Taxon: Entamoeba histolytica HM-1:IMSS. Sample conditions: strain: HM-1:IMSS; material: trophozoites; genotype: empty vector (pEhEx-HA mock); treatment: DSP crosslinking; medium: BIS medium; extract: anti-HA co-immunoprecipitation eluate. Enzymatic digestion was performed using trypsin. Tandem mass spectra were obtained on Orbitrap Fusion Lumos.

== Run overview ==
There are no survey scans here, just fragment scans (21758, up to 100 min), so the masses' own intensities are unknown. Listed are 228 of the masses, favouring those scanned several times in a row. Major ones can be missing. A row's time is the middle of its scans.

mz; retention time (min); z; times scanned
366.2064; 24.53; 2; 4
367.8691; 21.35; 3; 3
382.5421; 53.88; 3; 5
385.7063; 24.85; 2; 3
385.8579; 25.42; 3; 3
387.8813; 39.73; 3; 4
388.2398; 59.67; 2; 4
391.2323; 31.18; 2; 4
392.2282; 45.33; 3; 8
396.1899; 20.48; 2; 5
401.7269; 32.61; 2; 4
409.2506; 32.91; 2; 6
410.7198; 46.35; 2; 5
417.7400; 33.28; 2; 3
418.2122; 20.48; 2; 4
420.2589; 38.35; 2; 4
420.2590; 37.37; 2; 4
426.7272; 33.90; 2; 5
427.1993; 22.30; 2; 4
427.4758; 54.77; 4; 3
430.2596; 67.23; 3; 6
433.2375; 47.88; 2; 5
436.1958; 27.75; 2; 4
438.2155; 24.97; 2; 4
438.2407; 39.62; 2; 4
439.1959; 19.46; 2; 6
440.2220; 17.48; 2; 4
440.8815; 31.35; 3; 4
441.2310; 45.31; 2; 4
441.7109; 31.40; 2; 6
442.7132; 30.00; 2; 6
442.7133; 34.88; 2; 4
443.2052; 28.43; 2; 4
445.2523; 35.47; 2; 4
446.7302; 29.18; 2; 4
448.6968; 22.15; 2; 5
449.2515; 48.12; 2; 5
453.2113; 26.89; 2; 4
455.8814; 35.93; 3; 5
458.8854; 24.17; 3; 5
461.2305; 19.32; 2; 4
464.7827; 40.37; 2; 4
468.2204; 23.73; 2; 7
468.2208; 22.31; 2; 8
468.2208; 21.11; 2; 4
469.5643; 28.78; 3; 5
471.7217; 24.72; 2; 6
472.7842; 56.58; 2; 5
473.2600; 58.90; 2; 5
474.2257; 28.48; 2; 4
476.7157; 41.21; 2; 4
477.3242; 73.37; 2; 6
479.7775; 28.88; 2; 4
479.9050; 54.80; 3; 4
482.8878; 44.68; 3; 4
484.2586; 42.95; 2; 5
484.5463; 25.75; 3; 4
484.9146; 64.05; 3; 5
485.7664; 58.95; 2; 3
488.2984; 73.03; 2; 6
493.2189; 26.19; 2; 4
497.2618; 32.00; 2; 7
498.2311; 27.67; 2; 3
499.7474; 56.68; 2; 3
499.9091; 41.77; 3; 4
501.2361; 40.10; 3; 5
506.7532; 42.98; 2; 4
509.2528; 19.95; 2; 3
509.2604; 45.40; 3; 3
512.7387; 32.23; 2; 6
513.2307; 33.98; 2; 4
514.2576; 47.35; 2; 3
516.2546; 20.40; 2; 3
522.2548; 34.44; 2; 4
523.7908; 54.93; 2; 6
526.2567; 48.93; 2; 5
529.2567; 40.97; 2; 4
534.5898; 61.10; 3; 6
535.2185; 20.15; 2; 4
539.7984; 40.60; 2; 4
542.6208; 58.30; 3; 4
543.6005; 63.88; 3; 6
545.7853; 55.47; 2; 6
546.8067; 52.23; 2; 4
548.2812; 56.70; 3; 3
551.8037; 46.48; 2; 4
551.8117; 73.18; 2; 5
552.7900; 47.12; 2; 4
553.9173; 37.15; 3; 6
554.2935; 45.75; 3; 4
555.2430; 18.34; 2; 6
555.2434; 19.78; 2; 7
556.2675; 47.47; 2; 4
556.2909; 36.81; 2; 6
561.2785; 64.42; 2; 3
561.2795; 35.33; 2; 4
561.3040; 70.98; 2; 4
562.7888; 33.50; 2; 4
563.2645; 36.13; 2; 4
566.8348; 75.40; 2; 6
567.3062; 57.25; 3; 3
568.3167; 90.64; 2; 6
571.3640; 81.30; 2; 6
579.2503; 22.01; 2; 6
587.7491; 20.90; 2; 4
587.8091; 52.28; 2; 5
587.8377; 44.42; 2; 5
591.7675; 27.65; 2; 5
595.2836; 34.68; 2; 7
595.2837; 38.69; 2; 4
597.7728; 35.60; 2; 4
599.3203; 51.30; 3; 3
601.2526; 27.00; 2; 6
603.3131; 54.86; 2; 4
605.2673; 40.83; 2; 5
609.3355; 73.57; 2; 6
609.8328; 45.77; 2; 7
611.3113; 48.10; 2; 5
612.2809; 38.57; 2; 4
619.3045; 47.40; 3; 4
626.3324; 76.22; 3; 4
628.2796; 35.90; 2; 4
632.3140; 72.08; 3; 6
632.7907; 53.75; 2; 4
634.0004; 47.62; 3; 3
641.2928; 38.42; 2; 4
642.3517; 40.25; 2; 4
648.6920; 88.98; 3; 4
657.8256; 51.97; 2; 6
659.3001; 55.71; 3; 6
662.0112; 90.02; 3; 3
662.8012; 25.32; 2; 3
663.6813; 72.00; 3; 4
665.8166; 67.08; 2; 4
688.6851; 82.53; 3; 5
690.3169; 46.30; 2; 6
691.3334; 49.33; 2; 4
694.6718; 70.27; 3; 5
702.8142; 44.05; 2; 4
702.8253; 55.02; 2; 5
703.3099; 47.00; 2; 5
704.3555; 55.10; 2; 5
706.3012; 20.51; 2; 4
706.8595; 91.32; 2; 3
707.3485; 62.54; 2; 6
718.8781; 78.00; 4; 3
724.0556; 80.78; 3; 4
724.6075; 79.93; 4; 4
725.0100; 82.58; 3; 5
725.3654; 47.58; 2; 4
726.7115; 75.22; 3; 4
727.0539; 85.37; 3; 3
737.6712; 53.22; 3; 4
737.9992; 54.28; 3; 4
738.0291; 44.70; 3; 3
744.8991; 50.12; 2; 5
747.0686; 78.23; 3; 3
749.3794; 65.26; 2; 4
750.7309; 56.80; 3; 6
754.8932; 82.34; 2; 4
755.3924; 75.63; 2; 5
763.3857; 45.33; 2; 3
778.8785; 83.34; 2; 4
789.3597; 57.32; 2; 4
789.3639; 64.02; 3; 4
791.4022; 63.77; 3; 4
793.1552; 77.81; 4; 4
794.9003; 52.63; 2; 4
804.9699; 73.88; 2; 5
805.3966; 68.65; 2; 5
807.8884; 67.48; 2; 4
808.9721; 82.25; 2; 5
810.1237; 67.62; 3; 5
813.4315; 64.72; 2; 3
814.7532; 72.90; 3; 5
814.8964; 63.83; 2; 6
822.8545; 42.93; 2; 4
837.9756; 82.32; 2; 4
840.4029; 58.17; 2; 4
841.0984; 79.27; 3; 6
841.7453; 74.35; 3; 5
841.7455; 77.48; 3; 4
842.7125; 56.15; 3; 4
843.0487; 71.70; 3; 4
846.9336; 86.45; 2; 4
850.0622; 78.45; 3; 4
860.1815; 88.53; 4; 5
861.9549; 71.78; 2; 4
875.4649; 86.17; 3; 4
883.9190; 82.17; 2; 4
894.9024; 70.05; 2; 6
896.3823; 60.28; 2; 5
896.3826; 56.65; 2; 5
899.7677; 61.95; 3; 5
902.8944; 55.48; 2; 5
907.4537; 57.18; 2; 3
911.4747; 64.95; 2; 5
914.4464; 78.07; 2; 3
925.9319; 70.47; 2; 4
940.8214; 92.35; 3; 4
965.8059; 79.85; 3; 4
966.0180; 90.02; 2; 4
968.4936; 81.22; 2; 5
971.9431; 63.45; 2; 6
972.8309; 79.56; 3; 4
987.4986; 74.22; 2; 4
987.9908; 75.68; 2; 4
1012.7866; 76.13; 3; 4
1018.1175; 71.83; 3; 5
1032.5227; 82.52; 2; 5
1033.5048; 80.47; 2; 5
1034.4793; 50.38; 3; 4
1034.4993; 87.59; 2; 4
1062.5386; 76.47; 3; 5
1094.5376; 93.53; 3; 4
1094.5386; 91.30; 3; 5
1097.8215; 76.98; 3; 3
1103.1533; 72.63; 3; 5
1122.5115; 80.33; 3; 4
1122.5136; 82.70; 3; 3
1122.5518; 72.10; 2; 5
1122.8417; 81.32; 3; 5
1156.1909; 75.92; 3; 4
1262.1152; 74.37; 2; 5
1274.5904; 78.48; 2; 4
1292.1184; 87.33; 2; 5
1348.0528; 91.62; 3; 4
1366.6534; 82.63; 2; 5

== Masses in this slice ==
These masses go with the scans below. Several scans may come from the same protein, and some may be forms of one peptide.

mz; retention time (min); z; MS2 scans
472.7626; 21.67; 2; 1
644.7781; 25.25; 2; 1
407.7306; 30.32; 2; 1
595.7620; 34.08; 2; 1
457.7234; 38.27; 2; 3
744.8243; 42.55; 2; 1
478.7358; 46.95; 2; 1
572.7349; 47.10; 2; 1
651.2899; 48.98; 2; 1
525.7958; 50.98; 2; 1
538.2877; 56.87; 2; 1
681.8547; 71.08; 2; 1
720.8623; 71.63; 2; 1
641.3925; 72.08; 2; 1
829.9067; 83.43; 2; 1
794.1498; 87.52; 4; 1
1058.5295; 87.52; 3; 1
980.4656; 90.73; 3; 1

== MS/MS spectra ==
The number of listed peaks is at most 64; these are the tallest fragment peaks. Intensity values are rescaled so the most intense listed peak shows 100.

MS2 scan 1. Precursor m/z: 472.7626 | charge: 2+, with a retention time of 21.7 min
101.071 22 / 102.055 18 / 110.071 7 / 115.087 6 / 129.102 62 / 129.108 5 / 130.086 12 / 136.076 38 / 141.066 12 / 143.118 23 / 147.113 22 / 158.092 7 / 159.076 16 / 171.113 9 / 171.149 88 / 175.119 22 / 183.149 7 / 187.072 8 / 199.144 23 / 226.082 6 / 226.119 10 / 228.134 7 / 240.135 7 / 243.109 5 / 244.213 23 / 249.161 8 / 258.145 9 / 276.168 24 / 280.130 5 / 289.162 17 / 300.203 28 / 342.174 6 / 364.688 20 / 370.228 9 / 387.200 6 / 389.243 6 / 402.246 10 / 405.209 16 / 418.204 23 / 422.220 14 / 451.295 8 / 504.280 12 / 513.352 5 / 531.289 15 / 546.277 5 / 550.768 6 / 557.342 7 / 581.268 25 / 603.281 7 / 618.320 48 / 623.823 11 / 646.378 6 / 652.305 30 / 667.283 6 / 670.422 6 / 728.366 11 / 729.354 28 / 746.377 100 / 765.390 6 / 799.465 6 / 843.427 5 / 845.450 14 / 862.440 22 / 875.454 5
Match: VVQNVETR [secure]
Protein: Villidin, putative (EHI_021270, C4M042)
Explained peaks:
101.07 → immonium Q
102.06 → immonium E
158.09 → y1-NH3+
171.15 → a2+
175.12 → y1+
199.14 → b2+
276.17 → y2+
342.17 → internal VQN
364.69 → y6-H2O++
387.20 → y3-H2O+
405.21 → y3+
504.28 → y4+
618.32 → y5+
728.37 → y6-H2O+
729.35 → y6-NH3+
746.38 → y6+
845.45 → y7+
Further peaks fit a co-eluting peptide: GENKKPIAYEGGR, 3+, precursor 473.58. Ions: b2+ 187.07, y3+ 289.16, y4+ 418.20, y5+ 581.27, y6+ 652.31, y7+ 765.39, y8+ 862.44

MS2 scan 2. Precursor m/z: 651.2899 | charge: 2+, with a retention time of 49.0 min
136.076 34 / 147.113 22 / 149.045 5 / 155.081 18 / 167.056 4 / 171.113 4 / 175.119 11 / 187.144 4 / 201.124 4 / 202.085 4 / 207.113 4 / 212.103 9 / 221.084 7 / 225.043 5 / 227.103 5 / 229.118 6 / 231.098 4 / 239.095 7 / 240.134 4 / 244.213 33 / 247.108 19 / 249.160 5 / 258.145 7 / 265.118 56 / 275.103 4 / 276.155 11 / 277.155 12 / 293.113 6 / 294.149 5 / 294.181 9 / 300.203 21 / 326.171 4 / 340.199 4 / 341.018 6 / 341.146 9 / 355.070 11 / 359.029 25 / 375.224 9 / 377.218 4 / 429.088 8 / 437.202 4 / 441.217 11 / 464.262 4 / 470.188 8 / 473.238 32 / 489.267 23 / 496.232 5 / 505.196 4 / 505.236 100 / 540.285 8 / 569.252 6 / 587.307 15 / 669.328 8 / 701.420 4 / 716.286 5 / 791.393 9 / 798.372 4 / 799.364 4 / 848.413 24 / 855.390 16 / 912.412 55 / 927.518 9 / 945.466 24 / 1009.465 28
Match: EYPGGEEVM(+15.99)FK [secure]
Protein: Villidin, putative (EHI_021270, C4M042)
Explained peaks:
136.08 → immonium Y
147.11 → y1+
155.08 → internal PG
201.12 → internal EV-CO
212.10 → internal PGG
229.12 → internal EV
265.12 → a2+
275.10 → b2-H2O+
277.16 → y2-NH3+
293.11 → b2+
294.18 → y2+
341.15 → internal PGGE
377.22 → y3-CH4SO+
441.22 → y3+
470.19 → internal PGGEE
473.24 → y9-CH4SO++
496.23 → y9-H2O++
505.20 → internal EEVM(+15.99)
505.24 → y9++
540.29 → y4+
669.33 → y5+
791.39 → y7-CH4SO+
798.37 → y6+
848.41 → y8-CH4SO+
855.39 → y7+
912.41 → y8+
945.47 → y9-CH4SO+
1009.47 → y9+

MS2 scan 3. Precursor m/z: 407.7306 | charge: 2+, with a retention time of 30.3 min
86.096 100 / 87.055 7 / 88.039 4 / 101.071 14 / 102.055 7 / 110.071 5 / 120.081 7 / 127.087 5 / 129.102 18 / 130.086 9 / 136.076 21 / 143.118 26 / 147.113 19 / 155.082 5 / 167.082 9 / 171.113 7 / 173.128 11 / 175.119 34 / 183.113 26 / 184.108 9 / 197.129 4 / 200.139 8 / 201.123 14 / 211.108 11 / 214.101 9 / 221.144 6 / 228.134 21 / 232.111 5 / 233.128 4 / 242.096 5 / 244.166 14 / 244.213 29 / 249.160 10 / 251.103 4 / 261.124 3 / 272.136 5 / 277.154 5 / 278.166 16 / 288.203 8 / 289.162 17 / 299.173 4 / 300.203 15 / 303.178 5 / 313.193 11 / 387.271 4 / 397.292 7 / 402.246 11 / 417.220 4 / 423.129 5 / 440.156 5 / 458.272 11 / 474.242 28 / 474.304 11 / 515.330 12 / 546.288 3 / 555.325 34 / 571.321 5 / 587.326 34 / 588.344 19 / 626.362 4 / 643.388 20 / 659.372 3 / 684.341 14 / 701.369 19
Match: LNLGQNR [probable]
Protein: Leucine rich repeat / protein phosphatase 2C domain containing protein (EHI_167290, C4MAF8)
Explained peaks:
86.10 → immonium L/I
87.06 → immonium N
101.07 → immonium Q
175.12 → y1+
200.14 → a2+
211.11 → b2-NH3+
228.13 → b2+
272.14 → y2-NH3+
289.16 → y2+
299.17 → internal LGQ
417.22 → y3+
474.24 → y4+
587.33 → y5+
684.34 → y6-NH3+
701.37 → y6+

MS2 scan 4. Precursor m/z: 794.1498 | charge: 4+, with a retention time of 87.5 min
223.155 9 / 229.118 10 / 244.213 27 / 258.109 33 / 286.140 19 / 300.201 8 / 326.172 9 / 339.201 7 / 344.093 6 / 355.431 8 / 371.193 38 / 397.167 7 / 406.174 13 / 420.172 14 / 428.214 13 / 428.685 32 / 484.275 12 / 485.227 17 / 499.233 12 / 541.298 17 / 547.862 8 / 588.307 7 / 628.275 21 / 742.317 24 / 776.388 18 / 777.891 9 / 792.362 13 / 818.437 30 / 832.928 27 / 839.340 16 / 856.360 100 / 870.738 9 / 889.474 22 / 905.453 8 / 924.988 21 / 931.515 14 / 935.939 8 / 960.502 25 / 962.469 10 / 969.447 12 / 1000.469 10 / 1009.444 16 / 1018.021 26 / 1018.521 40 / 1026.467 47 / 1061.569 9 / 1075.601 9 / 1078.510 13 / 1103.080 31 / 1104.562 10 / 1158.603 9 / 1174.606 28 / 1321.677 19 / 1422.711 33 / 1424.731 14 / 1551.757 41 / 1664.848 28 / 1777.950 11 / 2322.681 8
Match: HLM(+15.99)TENNLGIDAALIETFNELSNEVNKK [secure]
Protein: Leucine rich repeat / protein phosphatase 2C domain containing protein (EHI_167290, C4MAF8)
Explained peaks:
223.16 → a2+
229.12 → internal ID
258.11 → internal DAA
286.14 → internal GID
371.19 → internal IDAA
420.17 → b7-NH3++
428.69 → b7++
485.23 → b8++
499.23 → b4+
628.28 → b5+
742.32 → b6+
776.39 → y13++
792.36 → b7-CH4SO+
818.44 → y7+
832.93 → y14++
839.34 → b7-NH3+
856.36 → b7+
889.47 → y15++
905.45 → b8-CH4SO+
924.99 → y16++
931.52 → y8+
960.50 → y17++
962.47 → b9-CH4SO+
969.45 → b8+
1009.44 → b9-NH3+
1018.02 → y18++
1018.52 → y18++ 13C
1026.47 → b9+
1103.08 → y20++
1174.61 → y10+
1321.68 → y11+
1422.71 → y12+
1551.76 → y13+
1664.85 → y14+
1777.95 → y15+

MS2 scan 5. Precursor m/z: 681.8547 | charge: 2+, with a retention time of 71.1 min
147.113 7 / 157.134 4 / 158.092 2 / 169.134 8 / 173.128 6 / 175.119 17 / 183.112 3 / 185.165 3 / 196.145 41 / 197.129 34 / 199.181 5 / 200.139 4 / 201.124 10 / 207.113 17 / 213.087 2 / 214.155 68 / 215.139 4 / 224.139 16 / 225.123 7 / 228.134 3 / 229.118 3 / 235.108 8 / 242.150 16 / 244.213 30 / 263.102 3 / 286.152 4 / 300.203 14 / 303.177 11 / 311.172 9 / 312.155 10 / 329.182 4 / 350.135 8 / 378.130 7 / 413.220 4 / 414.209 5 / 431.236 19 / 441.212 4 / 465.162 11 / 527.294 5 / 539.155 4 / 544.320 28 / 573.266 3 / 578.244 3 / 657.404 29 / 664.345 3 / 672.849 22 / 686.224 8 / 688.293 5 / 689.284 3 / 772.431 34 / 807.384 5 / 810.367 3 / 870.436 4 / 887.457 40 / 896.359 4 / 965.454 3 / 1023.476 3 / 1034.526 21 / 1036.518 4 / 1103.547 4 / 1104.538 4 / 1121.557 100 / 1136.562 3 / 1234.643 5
Match: QISFDDILQQR [secure]
Protein: Villidin, putative (EHI_021270, C4M042)
Explained peaks:
158.09 → y1-NH3+
173.13 → internal IS-CO
175.12 → y1+
183.11 → internal IS-H2O
201.12 → internal IS
207.11 → internal SF-CO
214.16 → a2+
224.14 → b2-H2O+
225.12 → b2-NH3+
229.12 → internal DI
235.11 → internal SF
242.15 → b2+
263.10 → internal FD
286.15 → y2-NH3+
303.18 → y2+
311.17 → b3-H2O+
312.16 → b3-NH3+
329.18 → b3+
350.14 → internal SFD
378.13 → internal FDD
414.21 → y3-NH3+
431.24 → y3+
465.16 → internal SFDD
527.29 → y4-NH3+
544.32 → y4+
573.27 → b5-H2O+
657.40 → y5+
672.85 → prec-H2O++
688.29 → b6-H2O+
689.28 → b6-NH3+
772.43 → y6+
870.44 → y7-NH3+
887.46 → y7+
1034.53 → y8+
1103.55 → y9-H2O+
1104.54 → y9-NH3+
1121.56 → y9+
1234.64 → y10+

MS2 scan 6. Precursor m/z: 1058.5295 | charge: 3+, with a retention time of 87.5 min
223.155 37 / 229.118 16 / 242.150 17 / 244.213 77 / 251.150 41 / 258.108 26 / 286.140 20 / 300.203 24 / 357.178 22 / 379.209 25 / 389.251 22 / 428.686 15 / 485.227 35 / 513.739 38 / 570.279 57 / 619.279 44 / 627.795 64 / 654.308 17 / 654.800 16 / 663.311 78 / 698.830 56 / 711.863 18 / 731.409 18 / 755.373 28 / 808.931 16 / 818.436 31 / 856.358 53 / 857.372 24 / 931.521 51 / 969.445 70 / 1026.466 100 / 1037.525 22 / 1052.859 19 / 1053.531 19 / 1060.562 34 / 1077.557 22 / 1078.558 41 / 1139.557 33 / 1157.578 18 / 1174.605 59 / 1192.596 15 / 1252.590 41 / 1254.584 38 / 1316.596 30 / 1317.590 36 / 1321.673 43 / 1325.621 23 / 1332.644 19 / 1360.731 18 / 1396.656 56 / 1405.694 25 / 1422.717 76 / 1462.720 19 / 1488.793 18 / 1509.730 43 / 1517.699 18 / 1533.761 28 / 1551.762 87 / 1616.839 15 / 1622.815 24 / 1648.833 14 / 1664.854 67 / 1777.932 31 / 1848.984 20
Same neutral mass as scan 4, in a different charge state and at about the same time. Shared peaks include that scan's y7+, y8+, y10+, y11+, y12+, y13+, y14+ and y15+.
Match: HLM(+15.99)TENNLGIDAALIETFNELSNEVNKK [secure]
Protein: Leucine rich repeat / protein phosphatase 2C domain containing protein (EHI_167290, C4MAF8)
Explained peaks:
223.16 → a2+
229.12 → internal ID
251.15 → b2+
258.11 → internal DAA
286.14 → internal GID
357.18 → internal NEL
389.25 → y3+
428.69 → b7++
485.23 → b8++
513.74 → b9++
570.28 → b10++
619.28 → b11-NH3++
627.80 → b11++
654.31 → b12-H2O++
654.80 → b12-NH3++
663.31 → b12++
698.83 → b13++
711.86 → y12++
731.41 → y6+
755.37 → b14++
818.44 → y7+
856.36 → b7+
931.52 → y8+
969.45 → b8+
1026.47 → b9+
1052.86 → prec-NH3+++
1060.56 → y9+
1139.56 → b10+
1157.58 → y10-NH3+
1174.61 → y10+
1254.58 → b11+
1321.67 → y11+
1325.62 → b12+
1396.66 → b13+
1405.69 → y12-NH3+
1422.72 → y12+
1509.73 → b14+
1533.76 → y13-H2O+
1551.76 → y13+
1622.82 → b15+
1664.85 → y14+
1777.93 → y15+
1848.98 → y16+

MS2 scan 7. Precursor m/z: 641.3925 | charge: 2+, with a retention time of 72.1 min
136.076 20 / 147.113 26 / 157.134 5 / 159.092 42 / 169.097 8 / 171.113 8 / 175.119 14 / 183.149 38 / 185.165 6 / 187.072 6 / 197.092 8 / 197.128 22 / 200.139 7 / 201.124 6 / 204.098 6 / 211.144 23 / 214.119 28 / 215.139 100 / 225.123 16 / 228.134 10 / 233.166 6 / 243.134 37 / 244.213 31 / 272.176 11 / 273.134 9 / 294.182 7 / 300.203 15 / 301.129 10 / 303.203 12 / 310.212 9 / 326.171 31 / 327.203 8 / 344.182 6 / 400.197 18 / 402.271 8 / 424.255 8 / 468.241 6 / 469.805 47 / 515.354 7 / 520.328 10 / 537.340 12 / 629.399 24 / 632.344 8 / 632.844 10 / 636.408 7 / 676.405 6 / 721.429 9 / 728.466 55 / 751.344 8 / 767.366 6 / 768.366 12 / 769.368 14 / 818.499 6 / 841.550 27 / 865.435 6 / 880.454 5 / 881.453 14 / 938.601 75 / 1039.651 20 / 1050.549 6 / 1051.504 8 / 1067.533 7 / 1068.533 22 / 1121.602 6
Match: EITPIVNLVGVK [secure]
Protein: Leucine rich repeat / protein phosphatase 2C domain containing protein (EHI_167290, C4MAF8)
Explained peaks:
147.11 → y1+
183.15 → internal PI-CO
200.14 → internal NL-CO
211.14 → internal PI
214.12 → internal VN
215.14 → a2+
225.12 → b2-H2O+
228.13 → internal NL
243.13 → b2+
303.20 → y3+
310.21 → internal PIV
326.17 → b3-H2O+
327.20 → internal IVN
344.18 → b3+
402.27 → y4+
424.26 → internal PIVN
469.81 → y9++
515.35 → y5+
520.33 → y10++
537.34 → internal PIVNL
629.40 → y6+
636.41 → internal PIVNLV
728.47 → y7+
841.55 → y8+
938.60 → y9+
1039.65 → y10+

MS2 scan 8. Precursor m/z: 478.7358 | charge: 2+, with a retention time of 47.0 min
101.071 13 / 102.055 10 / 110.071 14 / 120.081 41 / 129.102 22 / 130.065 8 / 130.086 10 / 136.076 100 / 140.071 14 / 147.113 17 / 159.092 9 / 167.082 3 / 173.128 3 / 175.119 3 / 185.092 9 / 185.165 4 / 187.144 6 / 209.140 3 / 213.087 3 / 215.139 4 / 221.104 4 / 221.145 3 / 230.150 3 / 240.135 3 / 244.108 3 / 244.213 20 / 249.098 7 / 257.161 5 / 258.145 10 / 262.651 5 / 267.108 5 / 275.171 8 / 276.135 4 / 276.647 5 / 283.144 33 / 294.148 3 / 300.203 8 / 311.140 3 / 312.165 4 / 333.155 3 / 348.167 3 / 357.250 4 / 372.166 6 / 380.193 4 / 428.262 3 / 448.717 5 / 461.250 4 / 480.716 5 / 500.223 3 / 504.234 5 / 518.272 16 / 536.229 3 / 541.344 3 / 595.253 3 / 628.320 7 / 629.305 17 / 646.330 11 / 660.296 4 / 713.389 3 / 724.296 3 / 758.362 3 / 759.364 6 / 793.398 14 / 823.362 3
Match: YFQGWQK [secure]
Protein: Villidin, putative (EHI_021270, C4M042)
Explained peaks:
101.07 → immonium Q
120.08 → immonium F
129.10 → y1-H2O+
130.09 → y1-NH3+
136.08 → immonium Y
147.11 → y1+
159.09 → immonium W
244.11 → internal GW
257.16 → y2-H2O+
258.15 → y2-NH3+
275.17 → y2+
276.14 → internal FQ
283.14 → a2+
311.14 → b2+
333.16 → internal FQG
372.17 → internal QGW
461.25 → y3+
500.22 → internal QGWQ
518.27 → y4+
629.31 → y5-NH3+
646.33 → y5+
793.40 → y6+

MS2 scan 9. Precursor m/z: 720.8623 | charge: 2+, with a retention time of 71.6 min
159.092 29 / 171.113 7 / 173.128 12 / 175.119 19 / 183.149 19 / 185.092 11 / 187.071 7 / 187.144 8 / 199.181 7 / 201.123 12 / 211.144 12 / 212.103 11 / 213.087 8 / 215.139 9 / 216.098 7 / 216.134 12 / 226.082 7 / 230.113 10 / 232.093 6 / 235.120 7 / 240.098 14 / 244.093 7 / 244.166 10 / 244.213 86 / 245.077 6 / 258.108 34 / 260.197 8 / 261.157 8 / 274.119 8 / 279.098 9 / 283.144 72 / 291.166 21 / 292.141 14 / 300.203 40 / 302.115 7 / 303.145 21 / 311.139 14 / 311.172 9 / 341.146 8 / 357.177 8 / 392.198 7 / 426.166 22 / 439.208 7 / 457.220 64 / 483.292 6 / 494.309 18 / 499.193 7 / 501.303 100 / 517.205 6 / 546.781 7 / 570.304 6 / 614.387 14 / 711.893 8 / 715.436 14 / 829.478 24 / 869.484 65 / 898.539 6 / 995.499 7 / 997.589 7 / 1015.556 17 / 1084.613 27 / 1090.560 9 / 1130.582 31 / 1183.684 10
Match: FYDWNTLPIGSK [secure]
Protein: Villidin, putative (EHI_021270, C4M042)
Explained peaks:
159.09 → immonium W
216.13 → y2-H2O+
283.14 → a2+
291.17 → y3+
311.14 → b2+
426.17 → b3+
483.29 → y5-H2O+
501.30 → y5+
517.21 → internal DWNT
614.39 → y6+
715.44 → y7+
829.48 → y8+
1015.56 → y9+
1130.58 → y10+

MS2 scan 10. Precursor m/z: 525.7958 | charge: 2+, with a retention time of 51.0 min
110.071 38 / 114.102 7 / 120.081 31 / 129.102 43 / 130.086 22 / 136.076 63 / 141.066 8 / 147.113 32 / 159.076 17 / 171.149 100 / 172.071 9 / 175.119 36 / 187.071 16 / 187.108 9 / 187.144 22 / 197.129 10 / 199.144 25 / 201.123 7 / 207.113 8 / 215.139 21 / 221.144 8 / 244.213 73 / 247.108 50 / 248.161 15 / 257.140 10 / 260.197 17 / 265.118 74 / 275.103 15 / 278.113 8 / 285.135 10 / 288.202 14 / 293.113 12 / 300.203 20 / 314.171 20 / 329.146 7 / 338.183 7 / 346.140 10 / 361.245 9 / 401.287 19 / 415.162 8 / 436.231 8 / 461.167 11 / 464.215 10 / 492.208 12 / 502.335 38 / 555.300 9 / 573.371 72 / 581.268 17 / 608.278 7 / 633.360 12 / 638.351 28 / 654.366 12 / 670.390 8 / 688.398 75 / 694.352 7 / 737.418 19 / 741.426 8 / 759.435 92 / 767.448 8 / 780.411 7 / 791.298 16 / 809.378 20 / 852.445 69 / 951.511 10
Match: VVDVGGYITK [secure]
Protein: Leucine rich repeat / protein phosphatase 2C domain containing protein (EHI_167290, C4MAF8)
Explained peaks:
129.10 → y1-H2O+
130.09 → y1-NH3+
136.08 → immonium Y
147.11 → y1+
171.15 → a2+
199.14 → b2+
248.16 → y2+
278.11 → internal GGY
314.17 → b3+
329.15 → internal DVGG
361.25 → y3+
638.35 → y6+
737.42 → y7+
852.45 → y8+
951.51 → y9+

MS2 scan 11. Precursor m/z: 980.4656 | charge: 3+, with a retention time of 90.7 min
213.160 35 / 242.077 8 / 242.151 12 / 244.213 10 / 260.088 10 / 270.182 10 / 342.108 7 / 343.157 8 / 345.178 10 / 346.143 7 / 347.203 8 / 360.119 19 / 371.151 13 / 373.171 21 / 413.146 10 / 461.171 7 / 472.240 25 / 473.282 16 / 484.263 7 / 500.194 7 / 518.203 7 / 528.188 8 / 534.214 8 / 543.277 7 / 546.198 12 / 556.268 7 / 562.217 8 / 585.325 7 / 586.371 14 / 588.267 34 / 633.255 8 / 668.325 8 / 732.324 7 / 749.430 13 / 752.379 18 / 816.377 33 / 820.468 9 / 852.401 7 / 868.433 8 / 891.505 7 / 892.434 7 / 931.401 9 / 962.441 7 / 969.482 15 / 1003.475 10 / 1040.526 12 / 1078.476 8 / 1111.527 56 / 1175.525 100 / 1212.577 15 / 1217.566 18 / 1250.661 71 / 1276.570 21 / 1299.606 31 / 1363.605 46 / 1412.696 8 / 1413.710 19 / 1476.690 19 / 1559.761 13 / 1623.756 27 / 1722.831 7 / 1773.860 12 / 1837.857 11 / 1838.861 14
Match: VIGSDIATDMVDVFLSTPFDGM(+15.99)QHTAR [secure]
Protein: Ribose 5-phosphate isomerase, putative (EHI_176150, C4MB22)
Explained peaks:
213.16 → b2+
242.08 → internal GSD-H2O
260.09 → internal GSD
270.18 → b3+
346.14 → internal DMV
347.20 → y3+
373.17 → internal IGSD
461.17 → internal DMVD
472.24 → b5+
484.26 → y4+
556.27 → y10-CH4SO++
585.33 → b6+
588.27 → y10++
752.38 → y7-CH4SO+
816.38 → y7+
931.40 → y8+
1003.48 → b10+
1078.48 → y9+
1111.53 → y10-CH4SO+
1175.53 → y10+
1212.58 → y11-CH4SO+
1217.57 → b12+
1276.57 → y11+
1299.61 → y12-CH4SO+
1363.61 → y12+
1412.70 → y13-CH4SO+
1476.69 → y13+
1559.76 → y14-CH4SO+
1623.76 → y14+
1722.83 → y15+
1773.86 → y16-CH4SO+
1837.86 → y16+
1838.86 → y16+ 13C

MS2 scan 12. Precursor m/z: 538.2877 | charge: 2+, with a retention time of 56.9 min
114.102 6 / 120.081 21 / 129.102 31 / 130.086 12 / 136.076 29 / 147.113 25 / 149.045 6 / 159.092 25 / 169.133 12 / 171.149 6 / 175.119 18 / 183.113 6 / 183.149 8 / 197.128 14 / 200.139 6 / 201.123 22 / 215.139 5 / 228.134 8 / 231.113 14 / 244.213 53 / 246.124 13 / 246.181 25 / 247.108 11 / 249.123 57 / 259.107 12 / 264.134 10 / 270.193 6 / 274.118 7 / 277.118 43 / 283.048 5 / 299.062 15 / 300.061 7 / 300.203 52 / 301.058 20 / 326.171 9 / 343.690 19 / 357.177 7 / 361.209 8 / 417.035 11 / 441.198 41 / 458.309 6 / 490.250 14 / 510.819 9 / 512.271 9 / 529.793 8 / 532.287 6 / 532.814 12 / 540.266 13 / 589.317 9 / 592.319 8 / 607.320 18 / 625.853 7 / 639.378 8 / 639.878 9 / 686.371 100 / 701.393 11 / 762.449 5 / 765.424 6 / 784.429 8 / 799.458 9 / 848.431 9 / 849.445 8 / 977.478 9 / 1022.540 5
Match: EFIPVEDVK [secure]
Protein: RNA-binding protein, putative (EHI_151990, C4LSN8)
Explained peaks:
120.08 → immonium F
129.10 → y1-H2O+
130.09 → y1-NH3+
147.11 → y1+
246.18 → y2+
249.12 → a2+
259.11 → b2-H2O+
277.12 → b2+
326.17 → internal PVE
343.69 → y6++
361.21 → y3+
441.20 → internal PVED
490.25 → y4+
540.27 → internal PVEDV
589.32 → y5+
686.37 → y6+
799.46 → y7+

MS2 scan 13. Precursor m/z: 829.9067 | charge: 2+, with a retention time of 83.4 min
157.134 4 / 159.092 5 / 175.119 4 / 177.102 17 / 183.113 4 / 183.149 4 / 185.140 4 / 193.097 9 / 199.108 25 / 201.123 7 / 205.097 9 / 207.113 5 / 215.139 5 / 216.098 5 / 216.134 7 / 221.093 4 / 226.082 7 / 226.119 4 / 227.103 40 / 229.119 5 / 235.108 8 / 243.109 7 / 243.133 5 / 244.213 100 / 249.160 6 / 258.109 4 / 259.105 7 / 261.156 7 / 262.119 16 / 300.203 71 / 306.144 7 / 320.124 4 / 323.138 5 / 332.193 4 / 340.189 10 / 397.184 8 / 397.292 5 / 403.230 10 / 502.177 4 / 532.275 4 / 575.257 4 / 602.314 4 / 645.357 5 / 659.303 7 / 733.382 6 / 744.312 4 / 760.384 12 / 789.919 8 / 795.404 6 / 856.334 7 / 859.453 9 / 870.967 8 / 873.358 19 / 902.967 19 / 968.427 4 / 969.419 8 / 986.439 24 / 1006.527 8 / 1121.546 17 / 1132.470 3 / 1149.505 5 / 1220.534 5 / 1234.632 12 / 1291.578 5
Match: GFGYLDFVDLEAANK [secure]
Protein: RNA-binding protein, putative (EHI_151990, C4LSN8)
Explained peaks:
177.10 → a2+
205.10 → b2+
261.16 → y2+
262.12 → b3+
332.19 → y3+
403.23 → y4+
532.28 → y5+
645.36 → y6+
760.38 → y7+
859.45 → y8+
1006.53 → y9+
1121.55 → y10+
1234.63 → y11+

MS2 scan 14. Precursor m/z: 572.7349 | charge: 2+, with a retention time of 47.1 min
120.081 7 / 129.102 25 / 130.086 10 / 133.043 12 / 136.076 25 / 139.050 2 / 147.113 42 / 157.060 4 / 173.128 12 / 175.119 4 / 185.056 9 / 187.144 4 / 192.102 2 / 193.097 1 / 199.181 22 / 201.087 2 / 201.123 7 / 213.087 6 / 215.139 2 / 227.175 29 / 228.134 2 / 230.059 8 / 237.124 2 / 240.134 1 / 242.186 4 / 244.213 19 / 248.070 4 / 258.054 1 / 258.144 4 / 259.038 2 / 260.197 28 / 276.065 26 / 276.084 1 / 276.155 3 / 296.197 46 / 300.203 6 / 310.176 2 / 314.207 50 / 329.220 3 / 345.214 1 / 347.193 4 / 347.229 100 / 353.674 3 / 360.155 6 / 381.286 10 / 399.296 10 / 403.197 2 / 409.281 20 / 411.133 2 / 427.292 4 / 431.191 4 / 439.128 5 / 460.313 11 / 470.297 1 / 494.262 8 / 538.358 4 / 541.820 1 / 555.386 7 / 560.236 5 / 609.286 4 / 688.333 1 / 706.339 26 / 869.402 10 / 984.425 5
Match: C(+57.02)DYPDFAEK [secure]
Protein: Ribose 5-phosphate isomerase, putative (EHI_176150, C4MB22)
Explained peaks:
120.08 → immonium F
129.10 → y1-H2O+
130.09 → y1-NH3+
133.04 → a1+
136.08 → immonium Y
147.11 → y1+
248.07 → a2+
258.05 → b2-H2O+
258.14 → y2-H2O+
276.07 → b2+
276.16 → y2+
347.19 → y3+
353.67 → y6++
360.16 → internal PDF
411.13 → a3+
431.19 → internal PDFA
439.13 → b3+
494.26 → y4+
560.24 → internal PDFAE
609.29 → y5+
688.33 → y6-H2O+
706.34 → y6+
869.40 → y7+
984.43 → y8+

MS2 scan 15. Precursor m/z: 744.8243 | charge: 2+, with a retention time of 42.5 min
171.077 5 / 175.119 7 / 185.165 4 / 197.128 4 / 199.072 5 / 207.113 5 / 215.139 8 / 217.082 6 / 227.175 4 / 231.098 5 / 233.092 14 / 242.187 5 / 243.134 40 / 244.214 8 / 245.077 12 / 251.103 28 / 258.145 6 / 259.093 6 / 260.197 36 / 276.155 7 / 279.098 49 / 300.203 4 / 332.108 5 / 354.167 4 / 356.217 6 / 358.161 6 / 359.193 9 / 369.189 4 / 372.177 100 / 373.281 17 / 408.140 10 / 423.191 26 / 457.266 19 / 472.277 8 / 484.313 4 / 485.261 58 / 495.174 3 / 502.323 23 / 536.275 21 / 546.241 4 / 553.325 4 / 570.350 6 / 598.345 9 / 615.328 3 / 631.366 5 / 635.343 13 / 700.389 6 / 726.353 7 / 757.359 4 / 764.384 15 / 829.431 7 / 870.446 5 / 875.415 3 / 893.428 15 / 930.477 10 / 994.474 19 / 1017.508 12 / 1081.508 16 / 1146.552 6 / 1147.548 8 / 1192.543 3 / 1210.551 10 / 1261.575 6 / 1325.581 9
Match: YDESTEEVIM(+15.99)EK [secure]
Protein: Villidin, putative (EHI_021270, C4M042)
Explained peaks:
251.10 → a2+
258.15 → y2-H2O+
276.16 → y2+
279.10 → b2+
332.11 → internal DES
358.16 → internal EEV
359.19 → y3-CH4SO+
408.14 → b3+
423.19 → y3+
472.28 → y4-CH4SO+
495.17 → b4+
536.28 → y4+
635.34 → y5+
700.39 → y6-CH4SO+
764.38 → y6+
829.43 → y7-CH4SO+
875.42 → y7-H2O+
893.43 → y7+
930.48 → y8-CH4SO+
994.47 → y8+
1017.51 → y9-CH4SO+
1081.51 → y9+
1146.55 → y10-CH4SO+
1147.55 → y10-CH4SO+ 13C
1192.54 → y10-H2O+
1210.55 → y10+
1261.58 → y11-CH4SO+
1325.58 → y11+

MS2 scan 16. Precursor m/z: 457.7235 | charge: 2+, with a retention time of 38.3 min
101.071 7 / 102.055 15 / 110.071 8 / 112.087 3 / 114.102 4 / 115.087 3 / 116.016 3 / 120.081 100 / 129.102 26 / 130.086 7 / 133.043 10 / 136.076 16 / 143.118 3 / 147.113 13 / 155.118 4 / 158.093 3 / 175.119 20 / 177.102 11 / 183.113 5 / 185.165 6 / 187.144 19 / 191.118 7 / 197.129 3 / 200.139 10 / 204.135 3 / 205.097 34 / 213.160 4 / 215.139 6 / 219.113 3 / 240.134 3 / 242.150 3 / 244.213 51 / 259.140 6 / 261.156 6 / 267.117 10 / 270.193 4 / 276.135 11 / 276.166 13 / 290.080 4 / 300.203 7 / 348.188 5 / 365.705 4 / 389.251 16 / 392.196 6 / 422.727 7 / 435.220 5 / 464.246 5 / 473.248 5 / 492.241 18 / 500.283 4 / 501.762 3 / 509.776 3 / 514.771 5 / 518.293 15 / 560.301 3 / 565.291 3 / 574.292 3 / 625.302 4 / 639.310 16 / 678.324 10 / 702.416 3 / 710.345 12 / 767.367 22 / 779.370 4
Match: FGAFGSSNK [secure]
Protein: RNA-binding protein, putative (EHI_151990, C4LSN8)
Explained peaks:
120.08 → immonium F
129.10 → y1-H2O+
130.09 → y1-NH3+
147.11 → y1+
177.10 → a2+
205.10 → b2+
261.16 → y2+
276.14 → b3+
348.19 → y3+
435.22 → y4+
492.24 → y5+
639.31 → y6+
710.35 → y7+
767.37 → y8+

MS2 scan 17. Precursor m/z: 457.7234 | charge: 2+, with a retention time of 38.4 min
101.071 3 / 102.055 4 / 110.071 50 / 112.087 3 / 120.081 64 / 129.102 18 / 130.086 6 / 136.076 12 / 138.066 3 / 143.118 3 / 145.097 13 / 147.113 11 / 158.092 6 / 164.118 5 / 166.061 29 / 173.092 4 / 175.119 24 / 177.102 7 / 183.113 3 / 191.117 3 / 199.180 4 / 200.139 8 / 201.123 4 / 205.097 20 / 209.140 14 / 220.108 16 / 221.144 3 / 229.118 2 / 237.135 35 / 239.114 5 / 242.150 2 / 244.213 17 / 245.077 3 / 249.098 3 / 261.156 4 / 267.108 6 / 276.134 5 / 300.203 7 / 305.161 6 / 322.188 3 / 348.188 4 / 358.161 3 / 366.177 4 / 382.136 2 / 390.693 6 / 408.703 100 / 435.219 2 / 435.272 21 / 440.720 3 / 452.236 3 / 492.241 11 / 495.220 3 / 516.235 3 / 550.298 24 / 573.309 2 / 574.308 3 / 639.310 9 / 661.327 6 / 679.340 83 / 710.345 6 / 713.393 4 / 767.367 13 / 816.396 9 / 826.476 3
Same precursor as scan 16 and at about the same time. Shared peaks include scan 16's y1+, y2+, y3+, y4+, y5+, y6+, y7+ and y8+.
Match: FGAFGSSNK [secure]
Protein: RNA-binding protein, putative (EHI_151990, C4LSN8)
Explained peaks:
120.08 → immonium F
129.10 → y1-H2O+
130.09 → y1-NH3+
147.11 → y1+
177.10 → a2+
205.10 → b2+
261.16 → y2+
276.13 → b3+
348.19 → y3+
435.22 → y4+
492.24 → y5+
639.31 → y6+
710.35 → y7+
767.37 → y8+

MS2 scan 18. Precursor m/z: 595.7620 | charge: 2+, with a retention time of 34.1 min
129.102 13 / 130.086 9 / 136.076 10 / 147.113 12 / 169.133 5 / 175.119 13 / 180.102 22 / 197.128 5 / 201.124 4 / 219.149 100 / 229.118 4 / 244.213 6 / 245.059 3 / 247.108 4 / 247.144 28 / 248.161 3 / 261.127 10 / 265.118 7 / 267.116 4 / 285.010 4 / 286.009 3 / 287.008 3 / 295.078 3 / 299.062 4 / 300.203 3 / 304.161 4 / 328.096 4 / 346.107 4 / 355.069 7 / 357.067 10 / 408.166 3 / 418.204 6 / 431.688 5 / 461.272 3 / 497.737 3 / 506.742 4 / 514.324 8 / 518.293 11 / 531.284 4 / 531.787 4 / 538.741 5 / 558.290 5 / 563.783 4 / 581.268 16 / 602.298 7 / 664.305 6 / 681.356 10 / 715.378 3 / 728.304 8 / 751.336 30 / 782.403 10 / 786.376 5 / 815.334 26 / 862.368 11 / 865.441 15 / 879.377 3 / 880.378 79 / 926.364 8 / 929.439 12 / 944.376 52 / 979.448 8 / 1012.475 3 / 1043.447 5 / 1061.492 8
Match: FVESM(+15.99)YNER [secure]
Protein: Villidin, putative (EHI_021270, C4M042)
Explained peaks:
136.08 → immonium Y
175.12 → y1+
219.15 → a2+
247.14 → b2+
304.16 → y2+
418.20 → y3+
581.27 → y4+
664.31 → y5-CH4SO+
728.30 → y5+
751.34 → y6-CH4SO+
815.33 → y6+
880.38 → y7-CH4SO+
926.36 → y7-H2O+
944.38 → y7+
979.45 → y8-CH4SO+
1043.45 → y8+
Further peaks fit a co-eluting peptide: IM(+15.99)M(+15.99)TYGGGSIK, 2+, precursor 595.28. Ions: y1+ 147.11, b2+ 261.13, y5+ 461.27, y6+ 518.29, y7+ 681.36, y8+ 782.40, y9+ 929.44

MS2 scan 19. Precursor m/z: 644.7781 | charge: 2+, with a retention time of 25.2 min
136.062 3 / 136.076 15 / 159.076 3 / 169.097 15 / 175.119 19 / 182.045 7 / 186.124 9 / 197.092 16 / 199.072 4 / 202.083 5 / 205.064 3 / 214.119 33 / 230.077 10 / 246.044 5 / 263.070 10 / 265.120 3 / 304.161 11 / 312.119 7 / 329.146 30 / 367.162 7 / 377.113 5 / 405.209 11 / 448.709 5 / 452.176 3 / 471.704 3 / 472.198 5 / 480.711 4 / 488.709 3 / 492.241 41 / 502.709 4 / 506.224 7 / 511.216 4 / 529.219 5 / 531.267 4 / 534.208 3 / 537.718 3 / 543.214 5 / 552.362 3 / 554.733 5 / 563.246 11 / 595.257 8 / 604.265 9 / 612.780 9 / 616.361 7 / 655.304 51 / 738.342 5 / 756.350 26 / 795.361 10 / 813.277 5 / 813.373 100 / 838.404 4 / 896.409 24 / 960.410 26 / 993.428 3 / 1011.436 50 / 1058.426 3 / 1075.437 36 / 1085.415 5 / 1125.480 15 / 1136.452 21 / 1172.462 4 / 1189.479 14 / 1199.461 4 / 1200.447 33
Match: VNDM(+15.99)GTYSTER [secure]
Protein: Ribose 5-phosphate isomerase, putative (EHI_176150, C4MB22)
Explained peaks:
136.08 → immonium Y
159.08 → internal GT
175.12 → y1+
186.12 → a2+
197.09 → b2-NH3+
202.08 → internal ND-CO
205.06 → internal M(+15.99)G
214.12 → b2+
230.08 → internal ND
263.07 → internal DM(+15.99)
265.12 → internal TY
304.16 → y2+
312.12 → b3-NH3+
329.15 → b3+
377.11 → internal NDM(+15.99)
405.21 → y3+
448.71 → y8-CH4SO++
471.70 → y8-H2O++
472.20 → y8-NH3++
480.71 → y8++
492.24 → y4+
529.22 → y9-H2O++
612.78 → prec-CH4SO++
655.30 → y5+
738.34 → y6-H2O+
756.35 → y6+
795.36 → y7-H2O+
813.37 → y7+
896.41 → y8-CH4SO+
960.41 → y8+
1011.44 → y9-CH4SO+
1075.44 → y9+
1125.48 → y10-CH4SO+
1172.46 → y10-NH3+
1189.48 → y10+

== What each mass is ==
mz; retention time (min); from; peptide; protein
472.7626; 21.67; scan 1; VVQNVETR; Villidin, putative (C4M042)
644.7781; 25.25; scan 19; VNDM(+15.99)GTYSTER; Ribose 5-phosphate isomerase, putative (C4MB22)
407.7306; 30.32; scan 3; LNLGQNR; Leucine rich repeat / protein phosphatase 2C domain containing protein (C4MAF8)
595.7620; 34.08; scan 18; FVESM(+15.99)YNER; Villidin, putative (C4M042)
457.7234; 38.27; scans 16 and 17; FGAFGSSNK; RNA-binding protein, putative (C4LSN8)
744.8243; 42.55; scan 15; YDESTEEVIM(+15.99)EK; Villidin, putative (C4M042)
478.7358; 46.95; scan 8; YFQGWQK; Villidin, putative (C4M042)
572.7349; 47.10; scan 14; C(+57.02)DYPDFAEK; Ribose 5-phosphate isomerase, putative (C4MB22)
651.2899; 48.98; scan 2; EYPGGEEVM(+15.99)FK; Villidin, putative (C4M042)
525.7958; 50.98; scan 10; VVDVGGYITK; Leucine rich repeat / protein phosphatase 2C domain containing protein (C4MAF8)
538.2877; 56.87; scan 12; EFIPVEDVK; RNA-binding protein, putative (C4LSN8)
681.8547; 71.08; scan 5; QISFDDILQQR; Villidin, putative (C4M042)
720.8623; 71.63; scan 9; FYDWNTLPIGSK; Villidin, putative (C4M042)
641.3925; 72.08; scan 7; EITPIVNLVGVK; Leucine rich repeat / protein phosphatase 2C domain containing protein (C4MAF8)
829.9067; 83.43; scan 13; GFGYLDFVDLEAANK; RNA-binding protein, putative (C4LSN8)
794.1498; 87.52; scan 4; HLM(+15.99)TENNLGIDAALIETFNELSNEVNKK; Leucine rich repeat / protein phosphatase 2C domain containing protein (C4MAF8)
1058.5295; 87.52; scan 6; HLM(+15.99)TENNLGIDAALIETFNELSNEVNKK; Leucine rich repeat / protein phosphatase 2C domain containing protein (C4MAF8)
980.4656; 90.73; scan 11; VIGSDIATDMVDVFLSTPFDGM(+15.99)QHTAR; Ribose 5-phosphate isomerase, putative (C4MB22)

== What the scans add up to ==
- Scans 1, 2, 5, 8, 9, 15 and 18: 7 peptides of Villidin, putative (EHI_021270, C4M042). These scans cover residues 764-774, 930-941, 987-995, 1007-1017, 1020-1031, 1155-1162 and 1380-1386 of its 1469 residues.
- Scans 3, 4, 6, 7 and 10: 4 peptides of Leucine rich repeat / protein phosphatase 2C domain containing protein (EHI_167290, C4MAF8). These scans cover residues 326-332, 496-507, 674-701 and 755-764 of its 861 residues.
- Scans 11, 14 and 19: 3 peptides of Ribose 5-phosphate isomerase, putative (EHI_176150, C4MB22). These scans cover residues 29-48 and 109-135 of its 146 residues.
- Scans 12, 13, 16 and 17: 3 peptides of RNA-binding protein, putative (EHI_151990, C4LSN8). These scans cover residues 130-138, 181-195 and 230-238 of its 301 residues.